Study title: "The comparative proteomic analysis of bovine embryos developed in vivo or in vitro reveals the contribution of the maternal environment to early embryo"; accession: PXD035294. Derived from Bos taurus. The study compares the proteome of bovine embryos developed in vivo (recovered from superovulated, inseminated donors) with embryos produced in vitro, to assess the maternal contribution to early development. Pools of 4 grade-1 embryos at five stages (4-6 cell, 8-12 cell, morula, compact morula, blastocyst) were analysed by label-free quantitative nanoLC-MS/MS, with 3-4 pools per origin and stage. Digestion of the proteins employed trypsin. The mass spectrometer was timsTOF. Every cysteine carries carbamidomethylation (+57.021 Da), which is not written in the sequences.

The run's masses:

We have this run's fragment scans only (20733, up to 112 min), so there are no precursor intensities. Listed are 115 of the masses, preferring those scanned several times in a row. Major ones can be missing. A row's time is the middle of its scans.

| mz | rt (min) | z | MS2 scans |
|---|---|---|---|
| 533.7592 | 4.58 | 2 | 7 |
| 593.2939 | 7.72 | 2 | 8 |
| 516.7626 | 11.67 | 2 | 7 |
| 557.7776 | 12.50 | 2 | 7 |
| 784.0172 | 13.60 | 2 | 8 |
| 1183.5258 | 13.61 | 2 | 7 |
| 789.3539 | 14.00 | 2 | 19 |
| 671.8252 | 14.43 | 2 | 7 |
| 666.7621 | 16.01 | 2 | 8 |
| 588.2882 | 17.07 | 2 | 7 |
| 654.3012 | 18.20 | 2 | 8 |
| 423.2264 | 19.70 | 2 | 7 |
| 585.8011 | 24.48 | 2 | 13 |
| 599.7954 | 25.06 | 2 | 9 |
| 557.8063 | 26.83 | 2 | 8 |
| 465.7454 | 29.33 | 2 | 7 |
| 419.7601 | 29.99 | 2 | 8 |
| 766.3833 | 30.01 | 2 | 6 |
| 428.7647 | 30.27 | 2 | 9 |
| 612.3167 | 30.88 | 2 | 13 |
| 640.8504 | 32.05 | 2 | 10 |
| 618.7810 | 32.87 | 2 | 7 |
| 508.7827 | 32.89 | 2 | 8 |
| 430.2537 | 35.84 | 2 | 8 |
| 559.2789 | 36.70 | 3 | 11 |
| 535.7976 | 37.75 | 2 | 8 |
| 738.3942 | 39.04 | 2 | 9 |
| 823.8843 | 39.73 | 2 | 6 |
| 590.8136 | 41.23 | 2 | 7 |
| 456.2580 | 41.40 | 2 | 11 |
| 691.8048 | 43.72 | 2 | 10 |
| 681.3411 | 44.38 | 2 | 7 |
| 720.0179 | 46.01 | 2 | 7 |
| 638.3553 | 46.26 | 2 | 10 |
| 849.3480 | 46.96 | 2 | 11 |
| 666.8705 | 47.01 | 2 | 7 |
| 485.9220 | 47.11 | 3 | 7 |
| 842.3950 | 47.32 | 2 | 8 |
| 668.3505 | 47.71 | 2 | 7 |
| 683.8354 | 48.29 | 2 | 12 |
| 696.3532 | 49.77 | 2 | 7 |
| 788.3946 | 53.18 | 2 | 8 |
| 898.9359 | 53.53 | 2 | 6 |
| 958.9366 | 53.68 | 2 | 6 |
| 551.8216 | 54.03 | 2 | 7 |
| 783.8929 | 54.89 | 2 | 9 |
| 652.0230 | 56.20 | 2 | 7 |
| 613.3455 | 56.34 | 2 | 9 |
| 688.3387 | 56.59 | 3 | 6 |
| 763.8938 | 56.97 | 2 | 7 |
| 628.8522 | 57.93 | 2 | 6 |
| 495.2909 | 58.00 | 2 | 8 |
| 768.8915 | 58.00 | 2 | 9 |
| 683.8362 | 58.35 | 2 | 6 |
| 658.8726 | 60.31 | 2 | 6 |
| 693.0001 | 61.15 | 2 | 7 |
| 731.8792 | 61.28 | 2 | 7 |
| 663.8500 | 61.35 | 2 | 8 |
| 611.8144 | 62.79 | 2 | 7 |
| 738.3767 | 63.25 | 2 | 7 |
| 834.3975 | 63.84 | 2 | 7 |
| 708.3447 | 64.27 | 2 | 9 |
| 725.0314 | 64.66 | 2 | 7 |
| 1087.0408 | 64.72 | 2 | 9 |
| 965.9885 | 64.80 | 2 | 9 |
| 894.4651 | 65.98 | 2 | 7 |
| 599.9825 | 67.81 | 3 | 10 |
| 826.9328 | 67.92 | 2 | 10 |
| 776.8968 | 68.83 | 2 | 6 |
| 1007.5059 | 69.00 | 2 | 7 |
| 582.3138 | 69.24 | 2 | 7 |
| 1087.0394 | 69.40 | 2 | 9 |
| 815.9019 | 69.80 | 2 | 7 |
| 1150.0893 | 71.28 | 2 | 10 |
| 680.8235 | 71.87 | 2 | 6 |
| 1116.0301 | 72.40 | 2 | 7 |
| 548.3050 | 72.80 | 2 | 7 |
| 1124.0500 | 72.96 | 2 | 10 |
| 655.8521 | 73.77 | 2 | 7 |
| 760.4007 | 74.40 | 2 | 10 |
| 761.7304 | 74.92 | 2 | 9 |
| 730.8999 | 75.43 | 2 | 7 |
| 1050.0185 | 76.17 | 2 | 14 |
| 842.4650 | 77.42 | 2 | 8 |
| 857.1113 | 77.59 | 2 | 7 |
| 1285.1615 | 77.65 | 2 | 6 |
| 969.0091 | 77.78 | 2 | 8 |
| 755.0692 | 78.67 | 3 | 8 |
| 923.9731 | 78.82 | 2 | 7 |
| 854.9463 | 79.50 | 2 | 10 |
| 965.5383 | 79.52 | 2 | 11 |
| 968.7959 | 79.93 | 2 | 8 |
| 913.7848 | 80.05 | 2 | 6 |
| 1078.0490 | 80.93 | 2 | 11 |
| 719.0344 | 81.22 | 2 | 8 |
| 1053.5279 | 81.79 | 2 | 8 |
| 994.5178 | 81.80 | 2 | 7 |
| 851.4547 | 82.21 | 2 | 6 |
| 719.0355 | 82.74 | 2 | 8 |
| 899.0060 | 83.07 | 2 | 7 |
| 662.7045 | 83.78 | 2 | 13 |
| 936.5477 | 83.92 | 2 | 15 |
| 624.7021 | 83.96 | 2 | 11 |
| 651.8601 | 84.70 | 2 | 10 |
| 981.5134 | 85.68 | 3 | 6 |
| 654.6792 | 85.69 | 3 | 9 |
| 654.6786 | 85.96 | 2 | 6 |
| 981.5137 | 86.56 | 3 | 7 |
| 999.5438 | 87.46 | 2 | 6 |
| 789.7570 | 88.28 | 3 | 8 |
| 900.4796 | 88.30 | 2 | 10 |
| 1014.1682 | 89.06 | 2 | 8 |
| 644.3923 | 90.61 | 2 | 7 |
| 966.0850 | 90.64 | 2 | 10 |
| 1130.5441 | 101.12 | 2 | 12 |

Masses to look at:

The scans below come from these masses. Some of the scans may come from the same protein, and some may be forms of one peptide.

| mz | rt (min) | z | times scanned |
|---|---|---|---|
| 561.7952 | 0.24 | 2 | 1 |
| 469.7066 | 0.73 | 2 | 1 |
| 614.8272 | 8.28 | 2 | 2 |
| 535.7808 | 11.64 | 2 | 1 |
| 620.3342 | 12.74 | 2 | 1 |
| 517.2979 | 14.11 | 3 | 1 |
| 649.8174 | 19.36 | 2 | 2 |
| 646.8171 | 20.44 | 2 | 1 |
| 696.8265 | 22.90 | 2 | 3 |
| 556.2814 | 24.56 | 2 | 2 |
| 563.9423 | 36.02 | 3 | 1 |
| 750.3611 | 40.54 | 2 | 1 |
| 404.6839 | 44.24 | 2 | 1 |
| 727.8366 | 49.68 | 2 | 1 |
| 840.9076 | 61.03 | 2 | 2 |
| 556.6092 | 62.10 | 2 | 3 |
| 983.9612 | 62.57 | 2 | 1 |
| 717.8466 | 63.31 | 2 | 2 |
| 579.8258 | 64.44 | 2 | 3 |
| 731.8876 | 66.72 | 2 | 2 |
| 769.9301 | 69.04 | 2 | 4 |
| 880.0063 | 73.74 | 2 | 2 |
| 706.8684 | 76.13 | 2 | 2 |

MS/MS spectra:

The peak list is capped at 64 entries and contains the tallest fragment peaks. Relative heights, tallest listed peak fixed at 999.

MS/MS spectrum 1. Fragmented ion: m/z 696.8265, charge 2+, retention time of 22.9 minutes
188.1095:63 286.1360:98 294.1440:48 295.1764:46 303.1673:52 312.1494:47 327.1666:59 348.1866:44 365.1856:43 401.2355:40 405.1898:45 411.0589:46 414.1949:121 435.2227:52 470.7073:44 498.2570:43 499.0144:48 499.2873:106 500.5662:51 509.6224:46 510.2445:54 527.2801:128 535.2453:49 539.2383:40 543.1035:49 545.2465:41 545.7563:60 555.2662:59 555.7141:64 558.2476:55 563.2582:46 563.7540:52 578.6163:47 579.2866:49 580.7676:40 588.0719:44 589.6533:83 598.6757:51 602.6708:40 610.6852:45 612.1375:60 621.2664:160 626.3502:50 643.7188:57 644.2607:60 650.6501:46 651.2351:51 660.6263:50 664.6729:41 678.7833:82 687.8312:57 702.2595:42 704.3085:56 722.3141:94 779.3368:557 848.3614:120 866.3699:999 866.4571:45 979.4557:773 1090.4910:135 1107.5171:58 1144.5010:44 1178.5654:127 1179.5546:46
Candidate: DVAQLSGTSEEEK 99%
Peak annotations:
286.1360  b3
405.1898  y3
414.1949  b4
499.2873  a5
510.2445  b5-NH3
527.2801  b5
545.2465  y10-H2O 2+
545.7563  y10-NH3 2+
580.7676  y11-H2O 2+
621.2664  y5
687.8312  p-H2O 2+
704.3085  y6-H2O
722.3141  y6
779.3368  y7
848.3614  y8-H2O
866.3699  y8
979.4557  y9
1090.4910  y10-NH3
1107.5171  y10
1178.5654  y11

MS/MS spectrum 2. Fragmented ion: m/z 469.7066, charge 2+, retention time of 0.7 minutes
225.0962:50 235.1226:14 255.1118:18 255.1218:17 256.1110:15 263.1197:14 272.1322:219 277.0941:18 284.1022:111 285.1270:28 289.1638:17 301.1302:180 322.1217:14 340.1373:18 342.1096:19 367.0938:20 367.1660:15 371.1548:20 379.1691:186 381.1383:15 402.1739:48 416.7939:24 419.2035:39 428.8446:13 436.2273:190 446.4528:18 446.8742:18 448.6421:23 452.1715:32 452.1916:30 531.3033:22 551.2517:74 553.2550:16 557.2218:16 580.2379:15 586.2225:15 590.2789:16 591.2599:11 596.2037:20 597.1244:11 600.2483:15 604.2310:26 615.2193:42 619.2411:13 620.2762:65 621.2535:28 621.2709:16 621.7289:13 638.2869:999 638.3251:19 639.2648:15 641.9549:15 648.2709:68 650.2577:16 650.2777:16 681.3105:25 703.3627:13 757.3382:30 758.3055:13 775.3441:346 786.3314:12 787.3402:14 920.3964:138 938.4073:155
Candidate: YHSDFNR 99%
Peak annotations:
225.0962  internal HS
272.1322  y2-NH3
289.1638  y2
301.1302  b2
379.1691  y6-H2O 2+
419.2035  y3-NH3
436.2273  y3
551.2517  y4
620.2762  y5-H2O
621.2709  y5-NH3
638.2869  y5
650.2577  b5
757.3382  y6-H2O
775.3441  y6
938.4073  p

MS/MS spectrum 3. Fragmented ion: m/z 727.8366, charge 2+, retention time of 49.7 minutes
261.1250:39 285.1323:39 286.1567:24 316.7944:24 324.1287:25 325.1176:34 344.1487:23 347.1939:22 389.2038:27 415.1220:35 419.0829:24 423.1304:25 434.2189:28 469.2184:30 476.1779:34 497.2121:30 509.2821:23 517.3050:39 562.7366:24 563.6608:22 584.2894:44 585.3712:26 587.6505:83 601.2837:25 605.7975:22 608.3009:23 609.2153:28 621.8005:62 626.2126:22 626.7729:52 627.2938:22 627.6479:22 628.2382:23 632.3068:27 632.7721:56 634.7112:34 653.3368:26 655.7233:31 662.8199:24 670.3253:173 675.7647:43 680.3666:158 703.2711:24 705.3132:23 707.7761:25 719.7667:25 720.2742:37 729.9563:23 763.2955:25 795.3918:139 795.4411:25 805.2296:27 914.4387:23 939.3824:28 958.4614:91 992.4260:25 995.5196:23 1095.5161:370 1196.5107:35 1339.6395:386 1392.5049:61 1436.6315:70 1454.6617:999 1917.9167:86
Candidate: DPFHYDYQTLR 99%
Peak annotations:
389.2038  y6-H2O 2+
469.2184  a4
497.2121  b4
517.3050  y4
621.8005  y9 2+
670.3253  y10 2+
680.3666  y5
795.3918  y6
958.4614  y7
1095.5161  y8
1339.6395  y10
1454.6617  p

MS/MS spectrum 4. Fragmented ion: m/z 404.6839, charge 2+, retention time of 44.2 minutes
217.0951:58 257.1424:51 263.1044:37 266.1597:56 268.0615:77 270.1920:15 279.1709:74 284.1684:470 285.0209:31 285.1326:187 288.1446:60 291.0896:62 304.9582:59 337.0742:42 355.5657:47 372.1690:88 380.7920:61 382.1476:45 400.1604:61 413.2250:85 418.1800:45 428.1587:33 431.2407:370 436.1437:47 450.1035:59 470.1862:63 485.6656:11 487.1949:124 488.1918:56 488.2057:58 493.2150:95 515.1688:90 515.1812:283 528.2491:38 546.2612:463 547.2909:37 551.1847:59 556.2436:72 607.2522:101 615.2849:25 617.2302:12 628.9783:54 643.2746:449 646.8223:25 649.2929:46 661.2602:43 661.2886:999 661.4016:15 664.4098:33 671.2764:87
Candidate: NM[Oxidation]GVKM[Oxidation]P 80%
Peak annotations:
263.1044  y2
400.1604  b4-H2O
418.1800  b4
546.2612  b5
547.2909  y5

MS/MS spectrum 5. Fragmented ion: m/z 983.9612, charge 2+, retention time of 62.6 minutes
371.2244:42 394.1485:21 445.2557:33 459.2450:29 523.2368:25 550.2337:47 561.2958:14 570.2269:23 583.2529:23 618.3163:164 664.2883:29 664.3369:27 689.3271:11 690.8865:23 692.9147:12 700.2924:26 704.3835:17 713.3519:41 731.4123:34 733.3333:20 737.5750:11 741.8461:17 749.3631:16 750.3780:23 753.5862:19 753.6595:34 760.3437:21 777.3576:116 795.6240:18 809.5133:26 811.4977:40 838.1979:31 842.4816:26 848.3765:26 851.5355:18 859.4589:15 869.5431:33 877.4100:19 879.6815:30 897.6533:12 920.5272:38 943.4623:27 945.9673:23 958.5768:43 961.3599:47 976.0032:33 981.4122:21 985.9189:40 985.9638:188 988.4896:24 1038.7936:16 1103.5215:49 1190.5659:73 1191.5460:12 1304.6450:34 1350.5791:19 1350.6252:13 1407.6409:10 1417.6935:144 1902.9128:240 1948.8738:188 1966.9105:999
Candidate: M[Oxidation]M[Oxidation]VGVNISDEQLGSIADR 99%
Peak annotations:
371.2244  internal LGSI
394.1485  b3
550.2337  b5
561.2958  y5
618.3163  y6
664.2883  b6
731.4123  y7
749.3631  a7
750.3780  y14-NH3 2+
760.3437  b7-NH3
777.3576  b7
859.4589  y8
988.4896  y9
1103.5215  y10
1190.5659  y11
1417.6935  y13
1966.9105  p

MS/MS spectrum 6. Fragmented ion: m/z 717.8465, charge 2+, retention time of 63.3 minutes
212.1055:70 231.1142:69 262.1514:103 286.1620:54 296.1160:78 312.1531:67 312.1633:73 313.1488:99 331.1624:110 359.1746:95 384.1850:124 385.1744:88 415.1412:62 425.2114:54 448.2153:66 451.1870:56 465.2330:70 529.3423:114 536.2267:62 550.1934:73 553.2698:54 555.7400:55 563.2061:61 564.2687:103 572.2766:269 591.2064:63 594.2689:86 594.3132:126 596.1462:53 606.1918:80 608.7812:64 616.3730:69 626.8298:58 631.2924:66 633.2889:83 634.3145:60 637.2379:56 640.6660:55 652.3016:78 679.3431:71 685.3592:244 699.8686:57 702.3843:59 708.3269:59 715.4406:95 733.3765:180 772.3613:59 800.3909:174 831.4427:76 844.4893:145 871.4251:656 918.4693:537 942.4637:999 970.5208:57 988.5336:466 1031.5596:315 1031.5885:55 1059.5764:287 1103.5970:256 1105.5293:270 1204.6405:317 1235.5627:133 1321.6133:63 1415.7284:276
Candidate: ISEYAADIFYSR 99%
Peak annotations:
262.1514  y2
312.1531  b3-H2O
425.2114  y3
553.2698  y9 2+
564.2687  b5
572.2766  y4
608.7812  y10-H2O 2+
652.3016  y11-H2O 2+
685.3592  y5
800.3909  y6
871.4251  y7
942.4637  y8
1105.5293  y9
1321.6133  y11
Another precursor seems to contribute: TQTAISVVEEDLK, charge 2, m/z 716.88; its peaks: b3 331.1624, y7 831.4427, y8 918.4693, y9 1031.5596

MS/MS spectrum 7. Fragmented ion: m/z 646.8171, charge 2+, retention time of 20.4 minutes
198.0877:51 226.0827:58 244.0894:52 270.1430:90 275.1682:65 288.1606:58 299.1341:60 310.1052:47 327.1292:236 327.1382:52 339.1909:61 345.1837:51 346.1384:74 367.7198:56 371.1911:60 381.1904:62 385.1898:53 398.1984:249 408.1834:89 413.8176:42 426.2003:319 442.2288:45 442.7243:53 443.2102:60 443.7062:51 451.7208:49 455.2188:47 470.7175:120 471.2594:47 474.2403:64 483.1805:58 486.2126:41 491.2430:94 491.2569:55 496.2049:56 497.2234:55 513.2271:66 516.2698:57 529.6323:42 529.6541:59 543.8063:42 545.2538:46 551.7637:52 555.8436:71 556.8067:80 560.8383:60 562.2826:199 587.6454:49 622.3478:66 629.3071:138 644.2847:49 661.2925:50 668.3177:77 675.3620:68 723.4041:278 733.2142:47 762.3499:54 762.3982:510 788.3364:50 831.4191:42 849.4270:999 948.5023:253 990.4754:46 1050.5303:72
Candidate: ENTVSSLAESQK 99%
Peak annotations:
226.0827  b2-H2O
244.0894  b2
275.1682  y2
327.1292  b3-H2O
345.1837  y3-NH3
426.2003  b4-H2O
491.2430  y4
513.2271  b5-H2O
516.2698  y10-H2O 2+
545.2538  y5-NH3
562.2826  y5
675.3620  y6
762.3982  y7
831.4191  y8-H2O
849.4270  y8
948.5023  y9

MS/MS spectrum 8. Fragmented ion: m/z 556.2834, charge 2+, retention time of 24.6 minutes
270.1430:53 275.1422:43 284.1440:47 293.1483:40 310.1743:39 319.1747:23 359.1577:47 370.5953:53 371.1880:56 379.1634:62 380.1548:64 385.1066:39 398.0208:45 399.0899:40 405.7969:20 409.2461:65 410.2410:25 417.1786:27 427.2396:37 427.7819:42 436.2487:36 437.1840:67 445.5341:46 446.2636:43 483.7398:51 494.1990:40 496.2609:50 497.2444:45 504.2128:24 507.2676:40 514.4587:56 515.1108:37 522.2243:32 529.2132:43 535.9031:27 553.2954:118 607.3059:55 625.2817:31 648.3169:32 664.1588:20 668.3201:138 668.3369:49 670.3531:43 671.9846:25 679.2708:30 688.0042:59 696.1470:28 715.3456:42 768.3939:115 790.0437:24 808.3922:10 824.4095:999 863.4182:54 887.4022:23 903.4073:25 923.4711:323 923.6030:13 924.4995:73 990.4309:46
Candidate: STVGVDGSVYK 99%
Peak annotations:
270.1430  b3-H2O
293.1483  y2-NH3
310.1743  y2
371.1880  internal VGVD
409.2461  y3
553.2954  y5
668.3201  y6
824.4095  y8
923.4711  y9

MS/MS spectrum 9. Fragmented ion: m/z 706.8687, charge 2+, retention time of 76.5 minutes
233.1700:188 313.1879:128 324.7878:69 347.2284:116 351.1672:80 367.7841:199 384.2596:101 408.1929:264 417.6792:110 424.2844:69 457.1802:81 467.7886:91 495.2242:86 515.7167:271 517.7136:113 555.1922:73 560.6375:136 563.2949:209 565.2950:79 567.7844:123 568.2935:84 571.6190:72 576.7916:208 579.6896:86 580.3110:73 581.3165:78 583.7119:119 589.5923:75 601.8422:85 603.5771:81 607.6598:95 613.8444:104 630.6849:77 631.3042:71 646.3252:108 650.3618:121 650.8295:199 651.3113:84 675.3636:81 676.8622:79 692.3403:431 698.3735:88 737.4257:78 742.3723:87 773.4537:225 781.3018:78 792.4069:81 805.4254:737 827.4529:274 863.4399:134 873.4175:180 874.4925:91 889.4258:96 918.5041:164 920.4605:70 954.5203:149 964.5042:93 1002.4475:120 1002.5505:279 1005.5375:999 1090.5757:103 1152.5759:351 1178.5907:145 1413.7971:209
Candidate: LFM[Oxidation]SLLEDTLSK 99%
Peak annotations:
347.2284  y3
408.1929  b3
495.2242  b4
563.2949  y5
567.7844  y10-H2O 2+
576.7916  y10 2+
692.3403  y6
805.4254  y7
918.5041  y8
1005.5375  y9
1152.5759  y10

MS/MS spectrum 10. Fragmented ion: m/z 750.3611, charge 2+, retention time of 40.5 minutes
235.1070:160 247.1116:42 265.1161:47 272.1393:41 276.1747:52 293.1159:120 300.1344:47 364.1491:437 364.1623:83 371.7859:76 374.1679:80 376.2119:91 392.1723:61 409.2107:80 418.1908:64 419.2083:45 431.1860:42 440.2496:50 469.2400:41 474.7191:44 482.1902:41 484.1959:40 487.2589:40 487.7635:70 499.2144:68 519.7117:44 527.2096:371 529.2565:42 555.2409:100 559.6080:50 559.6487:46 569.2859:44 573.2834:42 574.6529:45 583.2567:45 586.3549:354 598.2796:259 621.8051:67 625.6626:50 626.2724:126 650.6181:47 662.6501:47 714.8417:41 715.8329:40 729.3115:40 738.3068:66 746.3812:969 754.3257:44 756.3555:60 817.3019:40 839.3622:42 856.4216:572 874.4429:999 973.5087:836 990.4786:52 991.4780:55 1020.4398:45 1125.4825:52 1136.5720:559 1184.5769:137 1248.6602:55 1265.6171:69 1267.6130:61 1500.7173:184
Candidate: AYEYVQCPITGAK 99%
Peak annotations:
235.1070  b2
364.1491  b3
376.2119  y4
440.2496  internal PITGA
487.2589  y9 2+
499.2144  a4
527.2096  b4
555.2409  internal YEYV
586.3549  y6
626.2724  b5
714.8417  y12 2+
746.3812  y7
754.3257  b6
856.4216  y8-H2O
874.4429  y8
973.5087  y9
1136.5720  y10
1265.6171  y11

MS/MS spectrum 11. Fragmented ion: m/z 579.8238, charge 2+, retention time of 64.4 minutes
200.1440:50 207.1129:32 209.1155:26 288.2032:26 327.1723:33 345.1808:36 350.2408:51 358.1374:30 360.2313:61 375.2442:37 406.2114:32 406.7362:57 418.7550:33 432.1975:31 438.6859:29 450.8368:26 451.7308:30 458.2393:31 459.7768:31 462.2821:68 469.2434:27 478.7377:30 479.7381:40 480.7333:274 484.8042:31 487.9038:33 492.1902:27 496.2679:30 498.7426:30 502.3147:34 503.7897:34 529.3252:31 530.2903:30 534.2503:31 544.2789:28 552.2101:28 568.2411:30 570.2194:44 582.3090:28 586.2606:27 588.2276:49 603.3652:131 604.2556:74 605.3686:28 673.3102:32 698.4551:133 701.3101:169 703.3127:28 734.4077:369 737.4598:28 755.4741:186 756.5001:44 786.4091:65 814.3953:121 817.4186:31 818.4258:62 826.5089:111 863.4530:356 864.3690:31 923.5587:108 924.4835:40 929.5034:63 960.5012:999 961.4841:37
Candidate: VVPEMTELLK 99%
Peak annotations:
502.3147  y4
530.2903  y9 2+
588.2276  internal PEMTE
603.3652  y5
701.3101  internal PEMTEL
734.4077  y6
863.4530  y7
960.5012  y8

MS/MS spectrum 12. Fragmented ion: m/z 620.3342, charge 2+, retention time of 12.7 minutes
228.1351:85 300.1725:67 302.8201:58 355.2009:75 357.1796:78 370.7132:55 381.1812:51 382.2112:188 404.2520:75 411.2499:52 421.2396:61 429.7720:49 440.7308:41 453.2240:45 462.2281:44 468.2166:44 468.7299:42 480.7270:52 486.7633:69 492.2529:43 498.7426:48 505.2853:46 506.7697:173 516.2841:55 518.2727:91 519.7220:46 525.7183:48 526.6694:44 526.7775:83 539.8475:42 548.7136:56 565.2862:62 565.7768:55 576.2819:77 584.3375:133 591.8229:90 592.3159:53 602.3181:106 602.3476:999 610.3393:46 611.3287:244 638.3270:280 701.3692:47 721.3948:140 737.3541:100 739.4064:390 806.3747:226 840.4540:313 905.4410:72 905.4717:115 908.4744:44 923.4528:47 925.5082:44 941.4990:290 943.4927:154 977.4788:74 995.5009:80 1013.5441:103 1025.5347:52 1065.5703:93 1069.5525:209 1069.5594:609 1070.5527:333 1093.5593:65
Candidate: GLGATTHPTASVK 99%
Peak annotations:
228.1351  b3
382.2112  b5-H2O
404.2520  y4
506.7697  y10 2+
526.7775  y11-NH3 2+
584.3375  y6-H2O
591.8229  y12 2+
602.3476  y6
611.3287  p-H2O 2+
638.3270  b7
721.3948  y7-H2O
739.4064  y7
840.4540  y8
941.4990  y9
995.5009  y10-NH3
1065.5703  a12
1069.5594  y11
1093.5593  b12

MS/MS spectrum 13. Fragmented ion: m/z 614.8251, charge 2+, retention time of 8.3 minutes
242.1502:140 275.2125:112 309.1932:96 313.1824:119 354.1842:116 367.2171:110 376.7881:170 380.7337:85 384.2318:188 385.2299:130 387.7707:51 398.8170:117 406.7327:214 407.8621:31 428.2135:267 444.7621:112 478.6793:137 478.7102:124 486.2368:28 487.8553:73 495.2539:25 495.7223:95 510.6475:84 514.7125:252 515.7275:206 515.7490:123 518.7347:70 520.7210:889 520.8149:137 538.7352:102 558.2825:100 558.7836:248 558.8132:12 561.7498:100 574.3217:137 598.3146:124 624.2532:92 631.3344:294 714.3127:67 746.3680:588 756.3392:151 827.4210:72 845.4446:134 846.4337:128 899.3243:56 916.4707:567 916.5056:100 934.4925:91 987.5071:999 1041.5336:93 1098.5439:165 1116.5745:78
Candidate: LQAAVDGPSDKK 99%
Peak annotations:
242.1502  b2
275.2125  y2
313.1824  b3
428.2135  internal PSDK
558.2825  y11 2+
574.3217  y5
598.3146  b6
631.3344  y6
746.3680  y7
827.4210  y8-H2O
845.4446  y8
916.4707  y9
987.5071  y10
1098.5439  y11-NH3

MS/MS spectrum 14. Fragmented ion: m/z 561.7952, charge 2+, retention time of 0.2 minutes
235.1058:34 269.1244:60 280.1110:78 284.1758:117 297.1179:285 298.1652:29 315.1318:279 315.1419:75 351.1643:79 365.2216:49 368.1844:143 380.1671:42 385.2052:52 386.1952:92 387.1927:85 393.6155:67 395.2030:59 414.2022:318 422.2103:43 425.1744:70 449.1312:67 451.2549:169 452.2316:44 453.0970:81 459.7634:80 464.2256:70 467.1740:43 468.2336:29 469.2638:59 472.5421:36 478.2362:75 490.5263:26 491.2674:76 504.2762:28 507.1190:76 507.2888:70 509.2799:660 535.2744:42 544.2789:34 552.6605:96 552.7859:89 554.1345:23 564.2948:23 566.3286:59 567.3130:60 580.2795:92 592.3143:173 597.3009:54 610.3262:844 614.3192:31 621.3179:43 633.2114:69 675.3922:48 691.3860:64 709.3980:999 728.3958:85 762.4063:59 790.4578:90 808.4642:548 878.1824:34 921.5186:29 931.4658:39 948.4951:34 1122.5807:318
Candidate: EGQVVTPQHK 99%
Peak annotations:
284.1758  y2
297.1179  b3-H2O
315.1318  b3
395.2030  y3-NH3
414.2022  b4
459.7634  y8-H2O 2+
464.2256  internal TPQH
509.2799  y4
552.7859  p-H2O 2+
592.3143  y5-H2O
610.3262  y5
614.3192  b6
691.3860  y6-H2O
709.3980  y6
790.4578  y7-H2O
808.4642  y7

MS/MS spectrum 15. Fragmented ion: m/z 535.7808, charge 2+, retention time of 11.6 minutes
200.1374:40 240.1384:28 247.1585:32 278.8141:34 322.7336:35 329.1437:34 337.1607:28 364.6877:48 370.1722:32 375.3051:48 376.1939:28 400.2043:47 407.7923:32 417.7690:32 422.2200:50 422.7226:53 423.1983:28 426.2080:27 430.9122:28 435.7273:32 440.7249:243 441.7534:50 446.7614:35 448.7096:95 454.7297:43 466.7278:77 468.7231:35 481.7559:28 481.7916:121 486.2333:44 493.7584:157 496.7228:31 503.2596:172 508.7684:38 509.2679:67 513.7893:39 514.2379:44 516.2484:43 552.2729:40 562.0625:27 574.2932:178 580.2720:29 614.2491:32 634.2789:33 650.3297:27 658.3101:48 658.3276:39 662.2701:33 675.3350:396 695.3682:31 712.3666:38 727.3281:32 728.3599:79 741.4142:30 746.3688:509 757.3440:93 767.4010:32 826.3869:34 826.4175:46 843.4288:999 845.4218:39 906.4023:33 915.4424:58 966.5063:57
Candidate: NIPATAQEAR 99%
Peak annotations:
200.1374  a2
329.1437  internal AQE
364.6877  y7-H2O 2+
422.2200  y8 2+
422.7226  y8 2+ M+1
486.2333  y4-NH3
503.2596  y4
574.2932  y5
658.3101  y6-NH3
675.3350  y6
728.3599  y7-H2O
746.3688  y7
826.4175  y8-NH3
843.4288  y8

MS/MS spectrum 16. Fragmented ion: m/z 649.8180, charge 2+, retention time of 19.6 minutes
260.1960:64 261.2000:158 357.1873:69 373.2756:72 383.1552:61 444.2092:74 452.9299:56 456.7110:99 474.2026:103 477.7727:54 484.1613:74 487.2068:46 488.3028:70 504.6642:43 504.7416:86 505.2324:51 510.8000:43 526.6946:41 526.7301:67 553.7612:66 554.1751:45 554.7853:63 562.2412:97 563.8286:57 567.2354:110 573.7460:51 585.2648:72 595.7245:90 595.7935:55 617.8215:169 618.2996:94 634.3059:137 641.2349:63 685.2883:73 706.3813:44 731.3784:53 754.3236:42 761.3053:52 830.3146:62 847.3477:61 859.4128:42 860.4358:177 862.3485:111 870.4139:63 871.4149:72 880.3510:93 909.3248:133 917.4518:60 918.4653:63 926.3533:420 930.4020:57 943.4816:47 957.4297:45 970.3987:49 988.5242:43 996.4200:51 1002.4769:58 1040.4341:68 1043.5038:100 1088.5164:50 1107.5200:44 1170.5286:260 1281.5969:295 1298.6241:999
Candidate: KYM[Oxidation]EENDLLK 99%
Peak annotations:
260.1960  y2
373.2756  y3
488.3028  y4
860.4358  y7
862.3485  b7-CH4SO
909.3248  b7-NH3
926.3533  b7
1088.5164  b9-CH4SO
1170.5286  y9
1298.6241  p

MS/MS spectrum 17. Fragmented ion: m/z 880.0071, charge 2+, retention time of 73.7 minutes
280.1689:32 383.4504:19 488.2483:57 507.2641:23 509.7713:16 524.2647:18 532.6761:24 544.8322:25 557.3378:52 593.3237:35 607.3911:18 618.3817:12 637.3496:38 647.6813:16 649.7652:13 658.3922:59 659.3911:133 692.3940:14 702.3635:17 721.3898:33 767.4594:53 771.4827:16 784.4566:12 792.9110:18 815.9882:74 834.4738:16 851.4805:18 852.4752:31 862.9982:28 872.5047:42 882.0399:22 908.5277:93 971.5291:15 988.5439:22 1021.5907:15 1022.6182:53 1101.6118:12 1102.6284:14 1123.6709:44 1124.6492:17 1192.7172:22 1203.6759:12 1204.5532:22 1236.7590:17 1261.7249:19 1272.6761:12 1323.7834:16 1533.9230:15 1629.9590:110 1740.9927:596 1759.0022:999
Candidate: EPPLSLTIHLTSPVVR 90%
Peak annotations:
524.2647  b5
557.3378  y5
618.3817  y11 2+
637.3496  b6
658.3922  y6
771.4827  y7
851.4805  b8
908.5277  y8
988.5439  b9
1101.6118  b10
1629.9590  y15
1759.0022  p

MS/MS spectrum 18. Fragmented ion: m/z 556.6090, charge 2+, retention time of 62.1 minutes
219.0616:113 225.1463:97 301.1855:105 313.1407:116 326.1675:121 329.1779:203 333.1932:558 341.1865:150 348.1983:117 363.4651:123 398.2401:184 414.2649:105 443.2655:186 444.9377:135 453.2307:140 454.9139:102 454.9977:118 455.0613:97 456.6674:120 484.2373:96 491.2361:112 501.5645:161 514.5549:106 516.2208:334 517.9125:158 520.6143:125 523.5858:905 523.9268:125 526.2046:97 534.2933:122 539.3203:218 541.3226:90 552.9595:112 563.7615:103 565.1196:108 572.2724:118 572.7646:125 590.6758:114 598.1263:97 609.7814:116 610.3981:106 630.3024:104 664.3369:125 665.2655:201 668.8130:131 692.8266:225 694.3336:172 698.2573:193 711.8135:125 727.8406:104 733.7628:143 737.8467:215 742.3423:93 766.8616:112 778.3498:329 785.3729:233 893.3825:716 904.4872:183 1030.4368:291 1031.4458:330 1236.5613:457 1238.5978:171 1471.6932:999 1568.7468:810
Candidate: none found
Several fragments fit a peptide of similar m/z: VPSGALIHDICGDWK, charge 3, m/z 556.61; its peaks: y2 333.1932, y6 778.3498, y7 893.3825, y8 1030.4368, y13 1471.6932, y14 1568.7468

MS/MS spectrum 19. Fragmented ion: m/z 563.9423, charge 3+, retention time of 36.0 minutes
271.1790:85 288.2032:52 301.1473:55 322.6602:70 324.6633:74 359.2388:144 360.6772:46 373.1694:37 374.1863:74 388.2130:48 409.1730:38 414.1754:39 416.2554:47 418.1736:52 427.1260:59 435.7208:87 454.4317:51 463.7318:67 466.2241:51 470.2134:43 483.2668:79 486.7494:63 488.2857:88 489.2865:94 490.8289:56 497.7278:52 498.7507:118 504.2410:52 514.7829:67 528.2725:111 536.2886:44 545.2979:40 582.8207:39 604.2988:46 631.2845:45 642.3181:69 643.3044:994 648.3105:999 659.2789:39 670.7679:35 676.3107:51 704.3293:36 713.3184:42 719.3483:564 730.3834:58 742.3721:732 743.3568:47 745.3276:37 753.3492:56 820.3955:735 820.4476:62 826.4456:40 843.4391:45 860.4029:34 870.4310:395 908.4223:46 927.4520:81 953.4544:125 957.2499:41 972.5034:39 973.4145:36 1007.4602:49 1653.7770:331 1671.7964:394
Candidate: LREEDVQTACEALR 99%
Peak annotations:
271.1790  y2-NH3
288.2032  y2
324.6633  y5 2+
359.2388  y3
435.7208  b7 2+
466.2241  y8-NH3 2+
488.2857  y4
528.2725  b4
631.2845  y5-NH3
643.3044  b5
648.3105  y5
719.3483  y6
742.3721  b6
820.3955  y7
870.4310  b7
953.4544  b8-H2O

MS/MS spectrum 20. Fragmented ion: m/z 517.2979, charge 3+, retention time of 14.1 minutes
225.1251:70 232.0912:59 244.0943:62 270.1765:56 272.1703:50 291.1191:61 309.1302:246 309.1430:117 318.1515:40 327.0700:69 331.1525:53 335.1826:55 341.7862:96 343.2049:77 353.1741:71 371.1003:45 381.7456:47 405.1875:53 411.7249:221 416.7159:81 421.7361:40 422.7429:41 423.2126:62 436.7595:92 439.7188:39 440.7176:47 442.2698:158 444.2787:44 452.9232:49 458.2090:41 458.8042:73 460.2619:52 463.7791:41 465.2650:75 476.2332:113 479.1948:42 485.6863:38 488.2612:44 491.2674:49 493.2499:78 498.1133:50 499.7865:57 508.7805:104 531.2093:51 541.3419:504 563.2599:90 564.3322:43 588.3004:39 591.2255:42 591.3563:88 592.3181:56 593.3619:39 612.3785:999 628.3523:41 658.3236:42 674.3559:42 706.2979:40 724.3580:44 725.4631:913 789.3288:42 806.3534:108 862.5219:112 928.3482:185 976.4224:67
Candidate: unassigned

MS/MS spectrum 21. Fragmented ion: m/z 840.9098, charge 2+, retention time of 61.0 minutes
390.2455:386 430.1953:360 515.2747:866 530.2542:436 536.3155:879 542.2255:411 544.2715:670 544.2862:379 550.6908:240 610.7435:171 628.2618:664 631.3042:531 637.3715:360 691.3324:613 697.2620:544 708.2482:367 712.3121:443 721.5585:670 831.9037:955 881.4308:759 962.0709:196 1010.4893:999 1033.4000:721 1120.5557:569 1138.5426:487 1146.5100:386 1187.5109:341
Candidate: GGVSELQEDETFTLR 90%
Peak annotations:
430.1953  b5
536.3155  y4
637.3715  y5
831.9037  p-H2O 2+
881.4308  y7
1010.4893  y8
1138.5426  y9

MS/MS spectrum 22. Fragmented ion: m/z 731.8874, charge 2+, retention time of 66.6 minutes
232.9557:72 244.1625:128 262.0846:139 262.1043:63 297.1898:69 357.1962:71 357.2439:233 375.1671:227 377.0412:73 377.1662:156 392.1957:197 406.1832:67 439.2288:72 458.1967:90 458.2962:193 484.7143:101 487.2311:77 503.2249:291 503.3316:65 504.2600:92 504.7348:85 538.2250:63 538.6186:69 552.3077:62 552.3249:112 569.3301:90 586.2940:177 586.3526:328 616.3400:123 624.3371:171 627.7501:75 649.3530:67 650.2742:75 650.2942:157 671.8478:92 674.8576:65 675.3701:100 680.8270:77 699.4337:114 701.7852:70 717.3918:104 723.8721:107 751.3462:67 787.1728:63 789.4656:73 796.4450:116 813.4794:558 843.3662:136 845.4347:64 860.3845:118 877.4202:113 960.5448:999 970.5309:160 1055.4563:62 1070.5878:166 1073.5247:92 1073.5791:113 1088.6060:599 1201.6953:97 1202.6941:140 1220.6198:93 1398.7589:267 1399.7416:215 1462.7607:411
Candidate: NM[Oxidation]LQFNLQTLPK 99%
Peak annotations:
244.1625  y2
262.0846  b2
357.2439  y3
375.1671  b3
439.2288  b4-CH4SO
458.2962  y4
503.2249  b4
569.3301  y5-NH3
586.2940  b5-CH4SO
586.3526  y5
650.2942  b5
674.8576  y11 2+
699.4337  y6
796.4450  y7-NH3
813.4794  y7
860.3845  b7-NH3
877.4202  b7
960.5448  y8
1070.5878  y9-H2O
1088.6060  y9
1201.6953  y10
1202.6941  y10 M+1
1462.7607  p

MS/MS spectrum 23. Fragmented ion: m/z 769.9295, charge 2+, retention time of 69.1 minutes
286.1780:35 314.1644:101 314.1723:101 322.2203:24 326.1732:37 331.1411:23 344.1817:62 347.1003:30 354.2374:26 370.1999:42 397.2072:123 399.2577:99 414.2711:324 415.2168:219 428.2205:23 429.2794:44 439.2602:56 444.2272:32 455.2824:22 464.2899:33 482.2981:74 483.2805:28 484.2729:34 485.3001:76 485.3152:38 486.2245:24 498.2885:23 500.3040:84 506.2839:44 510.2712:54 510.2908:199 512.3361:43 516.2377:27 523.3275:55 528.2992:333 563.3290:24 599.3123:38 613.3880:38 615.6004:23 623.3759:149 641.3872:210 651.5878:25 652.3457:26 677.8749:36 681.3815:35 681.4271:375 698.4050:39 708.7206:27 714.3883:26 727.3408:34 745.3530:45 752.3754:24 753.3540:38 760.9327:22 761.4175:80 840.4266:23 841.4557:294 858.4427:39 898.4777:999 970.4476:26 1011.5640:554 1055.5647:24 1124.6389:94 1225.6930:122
Candidate: ALETLLGCPVAPVAK 99%
Peak annotations:
286.1780  a3
314.1723  b3
331.1411  internal LGC
344.1817  internal LET
397.2072  b4-H2O
414.2711  y4
415.2168  b4
444.2272  internal LLGC
485.3152  y5
500.3040  a5
506.2839  y10 2+
510.2908  b5-H2O
528.2992  b5
613.3880  a6
623.3759  b6-H2O
641.3872  b6
677.8749  y13 2+
681.4271  y7
698.4050  b7
760.9327  p-H2O 2+
761.4175  p-NH3 2+
840.4266  b8-H2O
841.4557  y8
858.4427  b8
898.4777  y9
1011.5640  y10
1124.6389  y11
1225.6930  y12

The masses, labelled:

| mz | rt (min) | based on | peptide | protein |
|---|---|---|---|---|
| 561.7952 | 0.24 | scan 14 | EGQVVTPQHK | MRPS26 |
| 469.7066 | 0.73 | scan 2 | YHSDFNR | SAFB |
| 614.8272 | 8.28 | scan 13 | LQAAVDGPSDKK | BCAP31 |
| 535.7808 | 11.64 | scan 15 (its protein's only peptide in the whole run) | NIPATAQEAR | DPPA4 (rests on one peptide) |
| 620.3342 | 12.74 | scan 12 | GLGATTHPTASVK | HK2 |
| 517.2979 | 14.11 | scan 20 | unassigned | - |
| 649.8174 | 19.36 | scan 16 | KYM[Oxidation]EENDLLK | BCAP31 |
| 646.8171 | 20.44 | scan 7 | ENTVSSLAESQK | KIF11 |
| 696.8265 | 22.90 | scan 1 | DVAQLSGTSEEEK | RMDN1 |
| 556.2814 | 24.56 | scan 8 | STVGVDGSVYK | HK2 |
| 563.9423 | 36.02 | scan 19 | LREEDVQTACEALR | NLRP5 |
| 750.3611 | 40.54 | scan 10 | AYEYVQCPITGAK | HCCS |
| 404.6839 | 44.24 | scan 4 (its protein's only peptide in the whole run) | NM[Oxidation]GVKM[Oxidation]P (uncertain) | OR4C185, if the peptide is right (rests on one peptide) |
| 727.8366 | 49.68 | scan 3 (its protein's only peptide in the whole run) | DPFHYDYQTLR | FXYD6 (rests on one peptide) |
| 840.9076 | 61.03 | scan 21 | GGVSELQEDETFTLR | LLGL2 |
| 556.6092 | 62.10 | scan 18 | unassigned | - |
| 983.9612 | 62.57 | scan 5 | M[Oxidation]M[Oxidation]VGVNISDEQLGSIADR | CHP1 |
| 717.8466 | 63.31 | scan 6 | ISEYAADIFYSR | USP48 |
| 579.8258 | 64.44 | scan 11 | VVPEMTELLK | ETFA |
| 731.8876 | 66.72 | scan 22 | NM[Oxidation]LQFNLQTLPK | EIF3D |
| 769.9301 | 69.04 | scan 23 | ALETLLGCPVAPVAK | a variant or close relative of NLRP5 |
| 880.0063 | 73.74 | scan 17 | EPPLSLTIHLTSPVVR | ILF3 |
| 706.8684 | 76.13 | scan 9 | LFM[Oxidation]SLLEDTLSK | USP48 |

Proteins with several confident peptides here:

- Scans 6 and 9: 2 peptides of Ubiquitin carboxyl-terminal hydrolase 48 (USP48, A0AAA9TUA9). These scans cover residues 188-199 and 530-541 of its 1036 residues.
- Scans 8 and 12: 2 peptides of Hexokinase-2 (HK2, A0A3Q1LZ02). These scans cover residues 50-62 and 408-418 of its 917 residues.
- Scans 13 and 16: 2 peptides of B-cell receptor-associated protein (BCAP31, Q5E9F1). These scans cover residues 149-158 and 232-243 of its 245 residues.
- Scans 19 and 23: 2 peptides of NACHT, LRR and PYD domains-containing protein 5 (NLRP5, Q647I9) or of its close relatives.